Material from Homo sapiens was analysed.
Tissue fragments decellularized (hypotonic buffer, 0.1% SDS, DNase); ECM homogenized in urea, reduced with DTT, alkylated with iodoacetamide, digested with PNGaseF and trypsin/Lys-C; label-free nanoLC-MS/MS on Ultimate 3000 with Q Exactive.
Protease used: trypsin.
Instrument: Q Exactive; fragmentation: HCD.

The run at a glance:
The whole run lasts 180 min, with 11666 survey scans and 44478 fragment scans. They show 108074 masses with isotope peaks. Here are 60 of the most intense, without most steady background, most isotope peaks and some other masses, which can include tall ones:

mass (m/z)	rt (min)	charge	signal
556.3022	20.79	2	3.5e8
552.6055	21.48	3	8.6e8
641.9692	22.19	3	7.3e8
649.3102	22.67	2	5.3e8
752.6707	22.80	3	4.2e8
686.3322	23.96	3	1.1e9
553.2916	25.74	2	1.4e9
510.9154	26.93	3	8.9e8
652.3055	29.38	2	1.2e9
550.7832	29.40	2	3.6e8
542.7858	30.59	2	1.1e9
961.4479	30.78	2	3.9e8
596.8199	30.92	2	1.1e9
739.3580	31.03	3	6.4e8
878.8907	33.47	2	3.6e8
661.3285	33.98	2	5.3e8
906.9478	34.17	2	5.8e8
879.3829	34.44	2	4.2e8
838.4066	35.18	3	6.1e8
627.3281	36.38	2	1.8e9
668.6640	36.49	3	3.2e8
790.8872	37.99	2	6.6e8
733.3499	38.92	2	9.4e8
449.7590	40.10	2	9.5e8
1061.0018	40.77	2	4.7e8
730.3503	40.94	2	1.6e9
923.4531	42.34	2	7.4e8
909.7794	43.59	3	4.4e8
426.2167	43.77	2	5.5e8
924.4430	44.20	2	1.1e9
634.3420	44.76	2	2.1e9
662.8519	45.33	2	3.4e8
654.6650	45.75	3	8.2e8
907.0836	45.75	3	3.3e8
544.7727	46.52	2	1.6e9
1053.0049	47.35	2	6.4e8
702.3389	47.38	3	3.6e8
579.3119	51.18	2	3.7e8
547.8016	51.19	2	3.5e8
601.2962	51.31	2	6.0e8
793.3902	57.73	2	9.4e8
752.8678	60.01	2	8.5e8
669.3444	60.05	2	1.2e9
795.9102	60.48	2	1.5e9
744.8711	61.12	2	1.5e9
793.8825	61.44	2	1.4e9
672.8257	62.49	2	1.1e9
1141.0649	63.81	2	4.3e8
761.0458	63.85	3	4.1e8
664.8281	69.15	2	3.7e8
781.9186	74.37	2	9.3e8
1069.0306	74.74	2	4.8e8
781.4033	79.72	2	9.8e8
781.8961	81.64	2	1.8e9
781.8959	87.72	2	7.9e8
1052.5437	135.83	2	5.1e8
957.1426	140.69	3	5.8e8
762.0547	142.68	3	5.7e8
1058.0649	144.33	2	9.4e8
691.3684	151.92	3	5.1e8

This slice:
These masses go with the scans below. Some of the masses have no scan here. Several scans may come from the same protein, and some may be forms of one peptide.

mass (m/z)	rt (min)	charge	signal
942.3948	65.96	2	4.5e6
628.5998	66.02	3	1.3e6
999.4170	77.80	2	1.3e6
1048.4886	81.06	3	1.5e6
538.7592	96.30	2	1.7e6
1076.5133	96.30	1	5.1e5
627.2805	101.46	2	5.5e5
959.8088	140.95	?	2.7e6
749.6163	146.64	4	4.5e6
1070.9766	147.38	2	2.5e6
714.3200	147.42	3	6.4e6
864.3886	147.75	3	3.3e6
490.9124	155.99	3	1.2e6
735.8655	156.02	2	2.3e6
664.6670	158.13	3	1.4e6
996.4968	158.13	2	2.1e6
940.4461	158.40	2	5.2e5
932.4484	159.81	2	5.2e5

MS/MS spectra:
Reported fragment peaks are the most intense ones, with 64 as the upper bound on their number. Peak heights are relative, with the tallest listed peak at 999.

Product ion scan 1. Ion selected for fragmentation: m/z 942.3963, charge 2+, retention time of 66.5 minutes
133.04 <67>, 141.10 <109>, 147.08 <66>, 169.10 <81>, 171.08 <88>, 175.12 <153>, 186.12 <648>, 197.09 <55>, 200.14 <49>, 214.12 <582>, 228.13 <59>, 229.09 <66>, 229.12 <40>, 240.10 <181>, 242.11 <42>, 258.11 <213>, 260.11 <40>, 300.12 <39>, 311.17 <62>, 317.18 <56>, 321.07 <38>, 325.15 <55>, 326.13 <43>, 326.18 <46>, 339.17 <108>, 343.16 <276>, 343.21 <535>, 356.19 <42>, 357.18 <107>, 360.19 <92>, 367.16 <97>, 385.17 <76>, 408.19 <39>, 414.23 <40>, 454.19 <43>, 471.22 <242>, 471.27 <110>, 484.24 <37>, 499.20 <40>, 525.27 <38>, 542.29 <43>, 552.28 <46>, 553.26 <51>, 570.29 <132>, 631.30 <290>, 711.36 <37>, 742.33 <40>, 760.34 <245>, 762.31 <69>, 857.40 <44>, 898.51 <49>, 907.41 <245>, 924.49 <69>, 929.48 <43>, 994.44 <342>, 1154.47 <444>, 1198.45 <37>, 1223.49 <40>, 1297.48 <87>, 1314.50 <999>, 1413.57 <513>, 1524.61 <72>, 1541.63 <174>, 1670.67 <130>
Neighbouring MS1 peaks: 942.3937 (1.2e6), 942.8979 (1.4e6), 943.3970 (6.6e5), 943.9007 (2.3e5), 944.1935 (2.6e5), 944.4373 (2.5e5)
Identified fragments: 175.12 is y1 +R | 343.21 is y3 +PA | 471.27 is y4 +Q | 631.30 is y5 +C[Carbamidomethyl] | 760.34 is y6 +E | 907.41 is y7 +F | 994.44 is y8 +S | 1154.47 is y9 +C[Carbamidomethyl] | 1314.50 is y10 +C[Carbamidomethyl] | 1413.57 is y11 +V | 1541.63 is y12 +Q | 1670.67 is y13 +E | 214.12 is b2 +NV | 343.16 is b3 +E | 471.22 is b4 +Q | 570.29 is b5 +V | 326.18 is y3-17 | 742.33 is y6-18 | 1297.48 is y10-17 | 1524.61 is y12-17 | 762.31 is y12-18^2 | 197.09 is b2-17 | 325.15 is b3-18 | 326.13 is b3-17 | 454.19 is b4-17 | 552.28 is b5-18 | 553.26 is b5-17 | 186.12 is a2 | 542.29 is a5 | 141.10 is int. PA-28 | 169.10 is int. PA | 200.14 is int. QV-28 | 228.13 is int. QV | 229.12 is int. VE | 240.10 is int. EQ-18 | 258.11 is int. EQ | 260.11 is int. VC[Carbamidomethyl] | 321.07 is int. C[Carbamidomethyl]C[Carbamidomethyl] | 339.17 is int. VEQ-18 | 357.18 is int. VEQ | 133.04 is C(cam) immonium
Peptide call: NVEQVC[Carbamidomethyl]C[Carbamidomethyl]SFEC[Carbamidomethyl]QPAR
Confidence in the match: 0.99
Other possibilities: none

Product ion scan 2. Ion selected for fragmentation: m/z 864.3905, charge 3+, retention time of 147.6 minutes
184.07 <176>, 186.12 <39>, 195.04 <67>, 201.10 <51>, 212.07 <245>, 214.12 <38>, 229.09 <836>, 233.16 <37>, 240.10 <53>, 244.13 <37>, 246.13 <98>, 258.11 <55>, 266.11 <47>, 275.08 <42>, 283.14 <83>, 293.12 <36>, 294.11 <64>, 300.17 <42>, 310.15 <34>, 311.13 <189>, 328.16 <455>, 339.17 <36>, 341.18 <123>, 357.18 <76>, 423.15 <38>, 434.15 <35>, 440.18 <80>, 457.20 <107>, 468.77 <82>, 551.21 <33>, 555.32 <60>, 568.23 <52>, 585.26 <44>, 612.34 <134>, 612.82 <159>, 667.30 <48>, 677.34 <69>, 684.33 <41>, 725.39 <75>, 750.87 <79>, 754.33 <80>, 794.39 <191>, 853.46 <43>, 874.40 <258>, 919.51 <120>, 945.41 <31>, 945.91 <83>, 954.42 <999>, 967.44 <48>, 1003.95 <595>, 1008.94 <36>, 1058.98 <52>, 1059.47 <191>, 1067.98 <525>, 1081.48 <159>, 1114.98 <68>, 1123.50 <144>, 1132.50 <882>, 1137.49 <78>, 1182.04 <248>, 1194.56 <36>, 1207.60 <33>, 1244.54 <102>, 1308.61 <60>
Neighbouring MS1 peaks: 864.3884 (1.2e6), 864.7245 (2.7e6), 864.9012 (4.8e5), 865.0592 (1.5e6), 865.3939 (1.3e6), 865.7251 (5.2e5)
Identified fragments: 555.32 is y5 | 612.34 is y6 +G | 468.77 is y9^2 +PAR | 612.82 is y11^2 +C[Carbamidomethyl]Q | 677.34 is y12^2 +E | 750.87 is y13^2 +F | 794.39 is y14^2 +S | 874.40 is y15^2 +C[Carbamidomethyl] | 954.42 is y16^2 +C[Carbamidomethyl] | 1003.95 is y17^2 +V | 1067.98 is y18^2 +Q | 1132.50 is y19^2 +E | 1182.04 is y20^2 +V | 229.09 is b2 +NN | 328.16 is b3 +V | 457.20 is b4 +E | 585.26 is b5 +Q | 684.33 is b6 +V | 919.51 is y9-17 | 1207.60 is y11-17 | 945.41 is y16-18^2 | 945.91 is y16-17^2 | 1058.98 is y18-18^2 | 1059.47 is y18-17^2 | 1123.50 is y19-18^2 | 212.07 is b2-17 | 310.15 is b3-18 | 311.13 is b3-17 | 440.18 is b4-17 | 568.23 is b5-17 | 667.30 is b6-17 | 201.10 is a2 | 300.17 is a3 | 186.12 is int. NV-28 | 214.12 is int. NV | 240.10 is int. EQ-18 | 258.11 is int. EQ | 339.17 is int. VEQ-18 | 357.18 is int. VEQ
Peptide call: NNVEQVC[Carbamidomethyl]C[Carbamidomethyl]SFEC[Carbamidomethyl]QPARGPP[Oxidation]GLR
Confidence in the match: 0.65
Other possibilities: anything else [0.35]

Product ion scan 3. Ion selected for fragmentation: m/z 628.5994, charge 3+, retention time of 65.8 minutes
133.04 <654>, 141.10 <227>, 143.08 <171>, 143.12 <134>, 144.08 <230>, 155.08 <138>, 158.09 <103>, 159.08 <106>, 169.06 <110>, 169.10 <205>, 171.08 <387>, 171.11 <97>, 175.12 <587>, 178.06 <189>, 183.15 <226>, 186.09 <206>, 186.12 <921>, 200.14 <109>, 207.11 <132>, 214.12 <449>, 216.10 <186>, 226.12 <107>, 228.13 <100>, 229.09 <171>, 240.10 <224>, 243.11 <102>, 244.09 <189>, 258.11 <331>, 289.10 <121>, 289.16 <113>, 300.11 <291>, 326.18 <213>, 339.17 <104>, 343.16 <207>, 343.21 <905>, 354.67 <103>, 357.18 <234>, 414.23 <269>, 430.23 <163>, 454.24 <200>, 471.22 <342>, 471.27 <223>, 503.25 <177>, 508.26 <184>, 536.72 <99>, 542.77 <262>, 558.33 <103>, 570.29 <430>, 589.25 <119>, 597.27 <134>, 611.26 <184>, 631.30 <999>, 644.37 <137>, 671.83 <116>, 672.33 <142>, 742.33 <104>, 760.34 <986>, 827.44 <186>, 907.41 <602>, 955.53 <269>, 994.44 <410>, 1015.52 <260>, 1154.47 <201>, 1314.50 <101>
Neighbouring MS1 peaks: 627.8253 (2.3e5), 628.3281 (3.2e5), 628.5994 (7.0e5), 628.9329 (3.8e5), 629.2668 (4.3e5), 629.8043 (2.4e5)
The same neutral mass as scan 1, in a different charge state. The peaks in common include that scan's y3, y4, y5, y6, y7, y8, y9 and y10.
Identified fragments: 175.12 is y1 +R | 343.21 is y3 +PA | 471.27 is y4 +Q | 631.30 is y5 +C[Carbamidomethyl] | 760.34 is y6 +E | 907.41 is y7 +F | 994.44 is y8 +S | 1154.47 is y9 +C[Carbamidomethyl] | 1314.50 is y10 +C[Carbamidomethyl] | 214.12 is b2 +NV | 343.16 is b3 +E | 471.22 is b4 +Q | 570.29 is b5 +V | 158.09 is y1-17 | 326.18 is y3-17 | 454.24 is y4-17 | 742.33 is y6-18 | 186.12 is a2 | 141.10 is int. PA-28 | 169.10 is int. PA | 200.14 is int. QV-28 | 226.12 is int. QP | 228.13 is int. QV | 240.10 is int. EQ-18 | 258.11 is int. EQ | 289.10 is int. C[Carbamidomethyl]Q | 339.17 is int. VEQ-18 | 357.18 is int. VEQ | 133.04 is C(cam) immonium
Peptide call: NVEQVC[Carbamidomethyl]C[Carbamidomethyl]SFEC[Carbamidomethyl]QPAR
Confidence in the match: 0.99
Other possibilities: none

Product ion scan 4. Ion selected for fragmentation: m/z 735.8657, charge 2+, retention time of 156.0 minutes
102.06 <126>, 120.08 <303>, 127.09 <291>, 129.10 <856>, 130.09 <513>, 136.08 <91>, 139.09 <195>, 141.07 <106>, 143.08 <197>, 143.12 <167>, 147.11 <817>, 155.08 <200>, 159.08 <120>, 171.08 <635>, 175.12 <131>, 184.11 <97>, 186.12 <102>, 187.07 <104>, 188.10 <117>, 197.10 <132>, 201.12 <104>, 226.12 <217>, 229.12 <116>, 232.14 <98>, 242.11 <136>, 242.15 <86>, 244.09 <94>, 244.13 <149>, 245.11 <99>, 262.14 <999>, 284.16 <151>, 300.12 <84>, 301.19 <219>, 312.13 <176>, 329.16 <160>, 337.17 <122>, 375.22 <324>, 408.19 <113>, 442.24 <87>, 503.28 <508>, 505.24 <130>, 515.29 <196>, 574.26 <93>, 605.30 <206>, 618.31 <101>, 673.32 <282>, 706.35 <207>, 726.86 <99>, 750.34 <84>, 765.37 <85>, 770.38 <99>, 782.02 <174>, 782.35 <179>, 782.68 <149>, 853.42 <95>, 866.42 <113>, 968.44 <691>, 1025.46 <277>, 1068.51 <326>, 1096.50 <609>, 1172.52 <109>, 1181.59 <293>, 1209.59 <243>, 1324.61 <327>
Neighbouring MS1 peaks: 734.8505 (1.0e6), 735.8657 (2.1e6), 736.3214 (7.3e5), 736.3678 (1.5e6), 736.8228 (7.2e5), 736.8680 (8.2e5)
Identified fragments: 147.11 is y1 +K | 262.14 is y2 +N[Deamidated] | 375.22 is y3 +L | 503.28 is y5 +GA | 618.31 is y6 +D | 765.37 is y7 +F | 866.42 is y8 +T | 329.16 is b3 +GRD | 442.24 is b4 +I | 605.30 is b5 +Y | 706.35 is b6 +T | 853.42 is b7 +F | 968.44 is b8 +D | 1025.46 is b9 +G | 1096.50 is b10 +A | 1209.59 is b11 +L | 1324.61 is b12 +N[Deamidated] | 129.10 is y1-18 | 130.09 is y1-17 | 244.13 is y2-18 | 245.11 is y2-17 | 197.10 is b2-17 | 312.13 is b3-17 | 1068.51 is a10 | 1181.59 is a11 | 726.86 is prec-18^2 | 201.12 is int. DI-28 | 229.12 is int. DI | 242.15 is int. GAL | 244.09 is int. DGA | 120.08 is F immonium | 136.08 is Y immonium
Peptide call: GRDIYTFDGALN[Deamidated]K
Confidence in the match: 0.99
Other possibilities: none

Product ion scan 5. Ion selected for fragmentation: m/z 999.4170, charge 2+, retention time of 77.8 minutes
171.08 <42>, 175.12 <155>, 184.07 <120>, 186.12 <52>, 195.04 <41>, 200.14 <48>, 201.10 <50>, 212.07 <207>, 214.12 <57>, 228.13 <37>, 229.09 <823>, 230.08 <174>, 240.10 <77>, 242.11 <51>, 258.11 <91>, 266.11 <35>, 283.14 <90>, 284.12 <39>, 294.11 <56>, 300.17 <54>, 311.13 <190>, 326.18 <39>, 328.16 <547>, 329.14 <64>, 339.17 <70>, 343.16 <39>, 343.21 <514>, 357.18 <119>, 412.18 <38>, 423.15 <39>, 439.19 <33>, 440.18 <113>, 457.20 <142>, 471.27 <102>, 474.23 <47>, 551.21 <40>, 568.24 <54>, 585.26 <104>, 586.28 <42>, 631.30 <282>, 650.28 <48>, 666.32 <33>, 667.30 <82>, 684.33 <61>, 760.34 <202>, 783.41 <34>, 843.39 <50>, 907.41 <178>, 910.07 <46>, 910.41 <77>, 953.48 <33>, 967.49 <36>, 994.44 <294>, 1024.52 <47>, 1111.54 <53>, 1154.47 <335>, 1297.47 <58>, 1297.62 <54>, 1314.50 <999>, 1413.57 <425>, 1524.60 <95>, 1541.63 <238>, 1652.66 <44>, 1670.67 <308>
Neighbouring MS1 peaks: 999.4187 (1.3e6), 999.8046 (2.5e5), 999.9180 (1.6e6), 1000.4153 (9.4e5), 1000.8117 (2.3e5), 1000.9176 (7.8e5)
Against scan 1, the neutral mass is about 114.04 Da heavier. The peaks in common include that scan's y6, y7, y8, y9, y10, y11, y12 and y13. Moved by the same mass: scan 1's b2 to 328.16 (b3 here), b3 to 457.20 (b4 here), b4 to 585.26 (b5 here), b5 to 684.33 (b6 here).
Identified fragments: 175.12 is y1 +R | 343.21 is y3 +PA | 471.27 is y4 +Q | 631.30 is y5 +C[Carbamidomethyl] | 760.34 is y6 +E | 907.41 is y7 +F | 994.44 is y8 +S | 1154.47 is y9 +C[Carbamidomethyl] | 1314.50 is y10 +C[Carbamidomethyl] | 1413.57 is y11 +V | 1541.63 is y12 +Q | 1670.67 is y13 +E | 229.09 is b2 +NN | 328.16 is b3 +V | 457.20 is b4 +E | 585.26 is b5 +Q | 684.33 is b6 +V | 326.18 is y3-17 | 1297.47 is y10-17 | 1524.60 is y12-17 | 1652.66 is y13-18 | 212.07 is b2-17 | 311.13 is b3-17 | 439.19 is b4-18 | 440.18 is b4-17 | 568.24 is b5-17 | 666.32 is b6-18 | 667.30 is b6-17 | 201.10 is a2 | 300.17 is a3 | 186.12 is int. NV-28 | 200.14 is int. QV-28 | 214.12 is int. NV | 228.13 is int. QV | 240.10 is int. EQ-18 | 258.11 is int. EQ | 339.17 is int. VEQ-18 | 343.16 is int. NVE | 357.18 is int. VEQ
Peptide call: NNVEQVC[Carbamidomethyl]C[Carbamidomethyl]SFEC[Carbamidomethyl]QPAR
Confidence in the match: 0.99
Other possibilities: none

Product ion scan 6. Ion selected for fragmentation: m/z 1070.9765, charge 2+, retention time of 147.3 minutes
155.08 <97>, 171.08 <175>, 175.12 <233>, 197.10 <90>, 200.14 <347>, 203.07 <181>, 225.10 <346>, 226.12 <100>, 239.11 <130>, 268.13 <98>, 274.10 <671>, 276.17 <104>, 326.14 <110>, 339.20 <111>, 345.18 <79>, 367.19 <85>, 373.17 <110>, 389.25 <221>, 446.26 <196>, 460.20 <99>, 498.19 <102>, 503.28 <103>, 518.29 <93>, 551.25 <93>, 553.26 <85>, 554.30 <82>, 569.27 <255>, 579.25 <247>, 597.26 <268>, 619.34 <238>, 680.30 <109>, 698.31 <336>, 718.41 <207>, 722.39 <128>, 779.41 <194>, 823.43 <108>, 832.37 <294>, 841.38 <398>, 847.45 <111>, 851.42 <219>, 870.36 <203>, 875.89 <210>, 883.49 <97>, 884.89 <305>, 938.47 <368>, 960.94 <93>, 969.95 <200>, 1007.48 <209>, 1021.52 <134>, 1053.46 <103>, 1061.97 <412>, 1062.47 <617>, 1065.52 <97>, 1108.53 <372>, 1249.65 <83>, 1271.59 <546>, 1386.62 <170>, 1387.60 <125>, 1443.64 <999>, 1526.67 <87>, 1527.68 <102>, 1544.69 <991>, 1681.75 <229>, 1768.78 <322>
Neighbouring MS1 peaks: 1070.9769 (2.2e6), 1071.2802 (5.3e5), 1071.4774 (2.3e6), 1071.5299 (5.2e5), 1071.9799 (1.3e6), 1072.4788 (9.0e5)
Identified fragments: 175.12 is y1 +R | 276.17 is y2 +T | 389.25 is y3 +L | 518.29 is y4 +E | 619.34 is y5 +T | 718.41 is y6 +V | 847.45 is y7 +E | 1007.48 is y8 +C[Carbamidomethyl] | 1108.53 is y9 +T | 1271.59 is y10 +Y | 1386.62 is y11 +N[Deamidated] | 1443.64 is y12 +G | 1544.69 is y13 +T | 1681.75 is y14 +H | 841.38 is y14^2 | 1768.78 is y15 +S | 884.89 is y15^2 | 969.95 is y17^2 +AV | 203.07 is b2 +SD | 274.10 is b3 +A | 373.17 is b4 +V | 460.20 is b5 +S | 597.26 is b6 +H | 698.31 is b7 +T | 870.36 is b9 +GN[Deamidated] | 1526.67 is y13-18 | 832.37 is y14-18^2 | 875.89 is y15-18^2 | 960.94 is y17-18^2 | 579.25 is b6-18 | 680.30 is b7-18 | 345.18 is a4 | 569.27 is a6 | 1061.97 is prec-18^2 | 1062.47 is prec-17^2 | 197.10 is int. SH-28 | 225.10 is int. SH | 239.11 is int. HT | 326.14 is int. SHT | 1527.68 is y13-18+i
Peptide call: SDAVSHTGN[Deamidated]YTC[Carbamidomethyl]EVTELTR
Confidence in the match: 0.99
Other possibilities: none

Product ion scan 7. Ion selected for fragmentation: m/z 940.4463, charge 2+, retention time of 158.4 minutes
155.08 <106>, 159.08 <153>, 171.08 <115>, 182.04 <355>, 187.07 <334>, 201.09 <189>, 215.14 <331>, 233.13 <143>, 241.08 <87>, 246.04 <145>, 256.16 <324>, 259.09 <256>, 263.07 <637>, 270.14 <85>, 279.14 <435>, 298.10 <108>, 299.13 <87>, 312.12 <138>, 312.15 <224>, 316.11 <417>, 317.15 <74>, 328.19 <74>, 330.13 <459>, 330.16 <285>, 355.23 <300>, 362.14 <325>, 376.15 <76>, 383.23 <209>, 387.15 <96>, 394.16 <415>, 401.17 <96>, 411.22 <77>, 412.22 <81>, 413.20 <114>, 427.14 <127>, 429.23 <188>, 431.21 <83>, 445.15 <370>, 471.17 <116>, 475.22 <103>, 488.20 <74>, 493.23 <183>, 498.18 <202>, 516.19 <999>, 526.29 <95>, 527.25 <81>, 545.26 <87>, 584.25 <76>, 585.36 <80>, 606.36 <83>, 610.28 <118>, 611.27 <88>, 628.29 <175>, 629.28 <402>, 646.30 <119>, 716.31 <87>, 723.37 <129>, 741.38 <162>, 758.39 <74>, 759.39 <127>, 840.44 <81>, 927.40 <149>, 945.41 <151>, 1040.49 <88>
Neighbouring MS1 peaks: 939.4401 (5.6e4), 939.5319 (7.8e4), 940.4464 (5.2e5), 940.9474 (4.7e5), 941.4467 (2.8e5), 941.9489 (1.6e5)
Identified fragments: 279.14 is y2 +M[Oxidation]I | 394.16 is y3 +D | 493.23 is y4 +V | 187.07 is b2 +DA | 316.11 is b3 +E | 445.15 is b4 +E | 516.19 is b5 +A | 629.28 is b6 +I | 716.31 is b7 +S | 945.41 is b9 +QT | 215.14 is y2-64 | 330.16 is y3-64 | 376.15 is y3-18 | 429.23 is y4-64 | 475.22 is y4-18 | 758.39 is y7-64 | 298.10 is b3-18 | 427.14 is b4-18 | 498.18 is b5-18 | 611.27 is b6-18 | 927.40 is b9-18 | 1040.49 is b10-18 | 159.08 is a2 | 488.20 is a5 | 299.13 is int. SQT-18 | 312.12 is int. AEE-18 | 317.15 is int. SQT | 328.19 is int. IVD | 330.13 is int. AEE | 362.14 is int. VDM[Oxidation] | 401.17 is int. AEEA | 431.21 is int. TIDT
Peptide call: DAEEAISQTIDTIVDM[Oxidation]I
Confidence in the match: 0.99
Other possibilities: none

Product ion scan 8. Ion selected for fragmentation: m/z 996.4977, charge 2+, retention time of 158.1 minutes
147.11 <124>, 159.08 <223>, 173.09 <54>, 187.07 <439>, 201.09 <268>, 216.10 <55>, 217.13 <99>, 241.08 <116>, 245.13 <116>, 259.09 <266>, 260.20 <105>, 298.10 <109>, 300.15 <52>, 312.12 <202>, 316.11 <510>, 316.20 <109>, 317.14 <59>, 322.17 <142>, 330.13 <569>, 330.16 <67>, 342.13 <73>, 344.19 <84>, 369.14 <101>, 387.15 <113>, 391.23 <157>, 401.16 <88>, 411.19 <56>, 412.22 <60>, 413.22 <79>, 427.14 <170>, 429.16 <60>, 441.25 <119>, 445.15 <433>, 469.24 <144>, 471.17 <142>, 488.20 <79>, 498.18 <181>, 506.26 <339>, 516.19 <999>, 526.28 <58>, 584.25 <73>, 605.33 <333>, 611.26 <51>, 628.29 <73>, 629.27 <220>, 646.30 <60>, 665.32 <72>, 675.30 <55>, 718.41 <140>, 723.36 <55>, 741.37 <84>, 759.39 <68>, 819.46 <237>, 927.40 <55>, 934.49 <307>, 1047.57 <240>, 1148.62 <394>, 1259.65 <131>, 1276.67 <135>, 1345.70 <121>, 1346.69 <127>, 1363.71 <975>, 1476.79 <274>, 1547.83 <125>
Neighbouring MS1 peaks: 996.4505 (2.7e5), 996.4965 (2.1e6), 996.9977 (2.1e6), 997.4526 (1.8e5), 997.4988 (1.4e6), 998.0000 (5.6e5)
Relative to scan 7, the neutral mass is about 112.10 Da heavier. The peaks in common include that scan's b2, b3, b4, b5 and b6. Shifted by that mass: scan 7's y2 to 391.23 (y3 here), y3 to 506.26 (y4 here), y4 to 605.33 (y5 here).
Identified fragments: 147.11 is y1 +K | 260.20 is y2 +I | 391.23 is y3 +M | 506.26 is y4 +D | 605.33 is y5 +V | 718.41 is y6 +I | 819.46 is y7 +T | 934.49 is y8 +D | 1047.57 is y9 +I | 1148.62 is y10 +T | 1276.67 is y11 +Q | 1363.71 is y12 +S | 1476.79 is y13 +I | 1547.83 is y14 +A | 187.07 is b2 +DA | 316.11 is b3 +E | 445.15 is b4 +E | 516.19 is b5 +A | 629.27 is b6 +I | 1259.65 is y11-17 | 1345.70 is y12-18 | 298.10 is b3-18 | 427.14 is b4-18 | 498.18 is b5-18 | 611.26 is b6-18 | 927.40 is b9-18 | 159.08 is a2 | 488.20 is a5 | 173.09 is int. AE-28 | 201.09 is int. AE | 216.10 is int. SQ | 241.08 is int. EE-18 | 259.09 is int. EE | 312.12 is int. AEE-18 | 317.14 is int. SQT | 330.13 is int. AEE | 330.16 is int. TID | 401.16 is int. AEEA | 1346.69 is y12-18+i
Peptide call: DAEEAISQTIDTIVDMIK
Confidence in the match: 0.99
Other possibilities: none

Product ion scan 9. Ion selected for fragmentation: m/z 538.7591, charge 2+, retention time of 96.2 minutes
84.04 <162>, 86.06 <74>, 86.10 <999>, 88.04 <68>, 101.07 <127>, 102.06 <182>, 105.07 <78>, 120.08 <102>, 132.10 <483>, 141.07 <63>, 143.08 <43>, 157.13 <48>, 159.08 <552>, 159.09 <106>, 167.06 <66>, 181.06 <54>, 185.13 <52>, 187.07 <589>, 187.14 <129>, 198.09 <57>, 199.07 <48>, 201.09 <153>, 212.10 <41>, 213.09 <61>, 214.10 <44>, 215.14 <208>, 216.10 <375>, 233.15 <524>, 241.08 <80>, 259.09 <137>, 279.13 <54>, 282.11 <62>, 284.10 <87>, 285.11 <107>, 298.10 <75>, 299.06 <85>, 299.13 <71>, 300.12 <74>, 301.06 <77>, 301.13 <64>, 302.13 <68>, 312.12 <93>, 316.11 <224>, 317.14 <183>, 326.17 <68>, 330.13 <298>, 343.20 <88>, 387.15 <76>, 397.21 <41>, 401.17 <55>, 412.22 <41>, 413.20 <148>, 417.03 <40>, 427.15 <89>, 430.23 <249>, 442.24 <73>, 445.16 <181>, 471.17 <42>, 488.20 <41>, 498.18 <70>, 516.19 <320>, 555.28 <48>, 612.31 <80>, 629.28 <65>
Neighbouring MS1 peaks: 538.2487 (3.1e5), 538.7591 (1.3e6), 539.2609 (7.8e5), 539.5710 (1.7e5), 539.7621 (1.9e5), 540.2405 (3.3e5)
Relative to scan 8, this peptide measures about 915.48 Da lighter. Shared peaks include scan 8's b2, b3, b4, b5 and b6.
Identified fragments: 132.10 is y1 +I | 233.15 is y2 +T | 187.07 is b2 +DA | 316.11 is b3 +E | 445.16 is b4 +E | 516.19 is b5 +A | 629.28 is b6 +I | 215.14 is y2-18 | 343.20 is y3-18 | 430.23 is y4-18 | 298.10 is b3-18 | 427.15 is b4-18 | 498.18 is b5-18 | 88.04 is a1 | 159.08 is a2 | 488.20 is a5 | 157.13 is int. AI-28 | 185.13 is int. AI | 198.09 is int. SQ-18 | 201.09 is int. AE | 216.10 is int. SQ | 241.08 is int. EE-18 | 259.09 is int. EE | 299.13 is int. SQT-18 | 312.12 is int. AEE-18 | 317.14 is int. SQT | 330.13 is int. AEE | 401.17 is int. AEEA | 84.04 is E-18 immonium | 86.10 is L/I immonium | 101.07 is Q immonium | 102.06 is E immonium
Peptide call: DAEEAISQTI
Confidence in the match: 0.99
Other possibilities: none

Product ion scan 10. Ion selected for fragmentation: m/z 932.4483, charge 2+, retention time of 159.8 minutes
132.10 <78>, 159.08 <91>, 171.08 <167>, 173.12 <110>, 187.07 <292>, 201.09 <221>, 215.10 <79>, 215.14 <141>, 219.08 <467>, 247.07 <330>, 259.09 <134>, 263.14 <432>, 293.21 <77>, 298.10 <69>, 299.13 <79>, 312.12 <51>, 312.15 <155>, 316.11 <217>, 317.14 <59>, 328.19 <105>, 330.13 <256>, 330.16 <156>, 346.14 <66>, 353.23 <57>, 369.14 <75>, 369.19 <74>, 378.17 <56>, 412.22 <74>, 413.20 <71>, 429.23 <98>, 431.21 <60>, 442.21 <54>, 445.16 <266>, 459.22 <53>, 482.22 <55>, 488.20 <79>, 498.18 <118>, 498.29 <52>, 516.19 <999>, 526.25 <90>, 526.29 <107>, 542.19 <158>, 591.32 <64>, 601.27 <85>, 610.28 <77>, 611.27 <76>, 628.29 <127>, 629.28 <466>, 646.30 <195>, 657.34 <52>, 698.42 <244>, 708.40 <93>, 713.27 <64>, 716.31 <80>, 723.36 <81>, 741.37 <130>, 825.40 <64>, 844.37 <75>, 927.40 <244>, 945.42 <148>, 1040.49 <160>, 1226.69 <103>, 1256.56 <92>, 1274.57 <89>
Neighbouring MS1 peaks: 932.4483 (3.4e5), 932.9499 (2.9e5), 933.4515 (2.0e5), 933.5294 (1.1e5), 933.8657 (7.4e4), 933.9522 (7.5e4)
Against scan 7, this peptide measures about 16.00 Da lighter. Shared peaks include scan 7's b2, b3, b4, b5, b6, b7 and b9. Moved by the same mass: that scan's y2 to 263.14, y3 to 378.17.
Identified fragments: 132.10 is y1 +I | 263.14 is y2 +M | 378.17 is y3 +D | 187.07 is b2 +DA | 316.11 is b3 +E | 445.16 is b4 +E | 516.19 is b5 +A | 629.28 is b6 +I | 716.31 is b7 +S | 844.37 is b8 +Q | 945.42 is b9 +T | 1274.57 is b12 +IDT | 459.22 is y4-18 | 298.10 is b3-18 | 498.18 is b5-18 | 611.27 is b6-18 | 927.40 is b9-18 | 1040.49 is b10-18 | 1256.56 is b12-18 | 159.08 is a2 | 488.20 is a5 | 201.09 is int. AE | 215.10 is int. VD | 215.14 is int. TI | 219.08 is int. DM-28 | 247.07 is int. DM | 259.09 is int. EE | 299.13 is int. SQT-18 | 312.12 is int. AEE-18 | 312.15 is int. TID-18 | 317.14 is int. SQT | 328.19 is int. IVD | 330.13 is int. AEE | 330.16 is int. TID | 346.14 is int. VDM | 429.23 is int. DTIV | 431.21 is int. TIDT
Peptide call: DAEEAISQTIDTIVDMI
Confidence in the match: 0.99
Other possibilities: none

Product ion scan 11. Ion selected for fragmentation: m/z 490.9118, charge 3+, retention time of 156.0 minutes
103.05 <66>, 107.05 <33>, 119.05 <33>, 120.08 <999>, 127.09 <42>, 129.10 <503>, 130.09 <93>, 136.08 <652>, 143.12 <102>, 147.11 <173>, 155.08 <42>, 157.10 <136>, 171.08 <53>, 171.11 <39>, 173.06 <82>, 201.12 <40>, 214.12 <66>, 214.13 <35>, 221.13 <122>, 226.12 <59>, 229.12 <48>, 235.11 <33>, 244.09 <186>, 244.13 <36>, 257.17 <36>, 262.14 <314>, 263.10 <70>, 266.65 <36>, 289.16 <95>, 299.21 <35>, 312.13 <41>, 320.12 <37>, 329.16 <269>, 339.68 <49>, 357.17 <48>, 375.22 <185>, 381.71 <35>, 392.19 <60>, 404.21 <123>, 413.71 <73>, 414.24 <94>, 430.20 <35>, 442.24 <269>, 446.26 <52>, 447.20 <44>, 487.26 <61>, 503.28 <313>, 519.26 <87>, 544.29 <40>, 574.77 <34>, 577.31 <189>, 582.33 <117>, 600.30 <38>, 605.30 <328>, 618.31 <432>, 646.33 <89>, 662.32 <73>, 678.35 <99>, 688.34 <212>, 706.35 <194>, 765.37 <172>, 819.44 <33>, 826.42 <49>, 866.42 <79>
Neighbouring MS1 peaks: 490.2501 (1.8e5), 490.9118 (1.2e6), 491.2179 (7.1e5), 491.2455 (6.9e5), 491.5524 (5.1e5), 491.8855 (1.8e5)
The same neutral mass as scan 4, in a different charge state and at about the same time. Shared peaks include that scan's b6, y1, y2, y3, y5, y6, y7 and y8.
Identified fragments: 147.11 is y1 +K | 262.14 is y2 +N[Deamidated] | 375.22 is y3 +L | 446.26 is y4 +A | 503.28 is y5 +G | 618.31 is y6 +D | 765.37 is y7 +F | 866.42 is y8 +T | 214.13 is b2 +GR | 329.16 is b3 +D | 442.24 is b4 +I | 605.30 is b5 +Y | 706.35 is b6 +T | 129.10 is y1-18 | 130.09 is y1-17 | 244.13 is y2-18 | 600.30 is y6-18 | 312.13 is b3-17 | 688.34 is b6-18 | 414.24 is a4 | 577.31 is a5 | 678.35 is a6 | 173.06 is int. DG | 201.12 is int. DI-28 | 229.12 is int. DI | 235.11 is int. FD-28 | 244.09 is int. DGA | 263.10 is int. FD | 320.12 is int. FDG | 357.17 is int. DGAL | 120.08 is F immonium | 136.08 is Y immonium
Peptide call: GRDIYTFDGALN[Deamidated]K
Confidence in the match: 0.99
Other possibilities: none

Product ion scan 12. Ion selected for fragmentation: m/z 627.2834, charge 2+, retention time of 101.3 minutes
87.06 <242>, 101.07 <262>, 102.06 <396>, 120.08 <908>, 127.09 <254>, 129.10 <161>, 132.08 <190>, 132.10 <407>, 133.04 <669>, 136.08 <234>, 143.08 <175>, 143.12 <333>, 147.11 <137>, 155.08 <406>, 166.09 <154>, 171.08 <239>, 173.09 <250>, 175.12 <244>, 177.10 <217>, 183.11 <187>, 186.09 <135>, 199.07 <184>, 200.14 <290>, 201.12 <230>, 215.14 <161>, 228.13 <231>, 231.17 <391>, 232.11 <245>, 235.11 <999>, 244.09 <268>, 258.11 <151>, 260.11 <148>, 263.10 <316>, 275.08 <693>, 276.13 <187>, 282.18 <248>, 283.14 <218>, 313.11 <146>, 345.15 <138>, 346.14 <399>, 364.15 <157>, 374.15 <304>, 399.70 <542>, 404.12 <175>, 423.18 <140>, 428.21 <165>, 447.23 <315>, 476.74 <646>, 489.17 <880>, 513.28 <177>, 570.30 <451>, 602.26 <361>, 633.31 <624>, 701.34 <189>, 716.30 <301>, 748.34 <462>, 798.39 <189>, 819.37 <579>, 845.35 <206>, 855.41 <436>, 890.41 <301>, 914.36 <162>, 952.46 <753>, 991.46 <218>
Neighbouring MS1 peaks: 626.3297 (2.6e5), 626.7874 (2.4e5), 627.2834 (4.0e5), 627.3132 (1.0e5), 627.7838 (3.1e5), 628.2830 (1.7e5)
Identified fragments: 175.12 is y1 +R | 447.23 is y4 +GQS | 633.31 is y5 +W | 748.34 is y6 +D | 819.37 is y7 +A | 890.41 is y8 +A | 991.46 is y9 +T | 263.10 is b2 +N[Deamidated]F | 364.15 is b3 +T | 346.14 is b3-18 | 235.11 is a2 | 258.11 is int. AAD | 101.07 is Q immonium | 120.08 is F immonium
Peptide call: N[Deamidated]FTAADWGQSR
Confidence in the match: 0.90
Other possibilities: none

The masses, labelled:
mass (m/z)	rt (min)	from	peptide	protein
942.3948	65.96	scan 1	NVEQVC[Carbamidomethyl]C[Carbamidomethyl]SFEC[Carbamidomethyl]QPAR	COL6A1
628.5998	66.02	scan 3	NVEQVC[Carbamidomethyl]C[Carbamidomethyl]SFEC[Carbamidomethyl]QPAR	COL6A1
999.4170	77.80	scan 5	NNVEQVC[Carbamidomethyl]C[Carbamidomethyl]SFEC[Carbamidomethyl]QPAR	COL6A1
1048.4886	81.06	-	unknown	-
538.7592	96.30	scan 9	DAEEAISQTI	COL6A1
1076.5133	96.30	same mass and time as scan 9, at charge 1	DAEEAISQTI	COL6A1
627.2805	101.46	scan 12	N[Deamidated]FTAADWGQSR	COL6A1
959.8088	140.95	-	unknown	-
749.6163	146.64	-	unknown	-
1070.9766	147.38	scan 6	SDAVSHTGN[Deamidated]YTC[Carbamidomethyl]EVTELTR	CD47
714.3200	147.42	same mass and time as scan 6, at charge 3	SDAVSHTGN[Deamidated]YTC[Carbamidomethyl]EVTELTR	CD47
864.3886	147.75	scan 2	NNVEQVC[Carbamidomethyl]C[Carbamidomethyl]SFEC[Carbamidomethyl]QPARGPP[Oxidation]GLR (uncertain)	COL6A1, if the peptide is right
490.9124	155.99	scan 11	GRDIYTFDGALN[Deamidated]K	CD47
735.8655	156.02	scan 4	GRDIYTFDGALN[Deamidated]K	CD47
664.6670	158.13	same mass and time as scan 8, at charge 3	DAEEAISQTIDTIVDMIK	COL6A1
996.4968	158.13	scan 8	DAEEAISQTIDTIVDMIK	COL6A1
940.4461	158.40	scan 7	DAEEAISQTIDTIVDM[Oxidation]I	COL6A1
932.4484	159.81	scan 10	DAEEAISQTIDTIVDMI	COL6A1

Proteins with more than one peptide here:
- Scans 1, 3, 5, 7, 8, 9, 10 and 12: 6 peptides of Collagen alpha-1(VI) chain (COL6A1, P12109). These scans cover residues 212-256 of its 1028 residues. Scan 2 may belong here too.
- Scans 4, 6 and 11: 2 peptides of Leukocyte surface antigen CD47 (CD47, Q08722). These scans cover residues 62-74 and 103-121 of its 323 residues.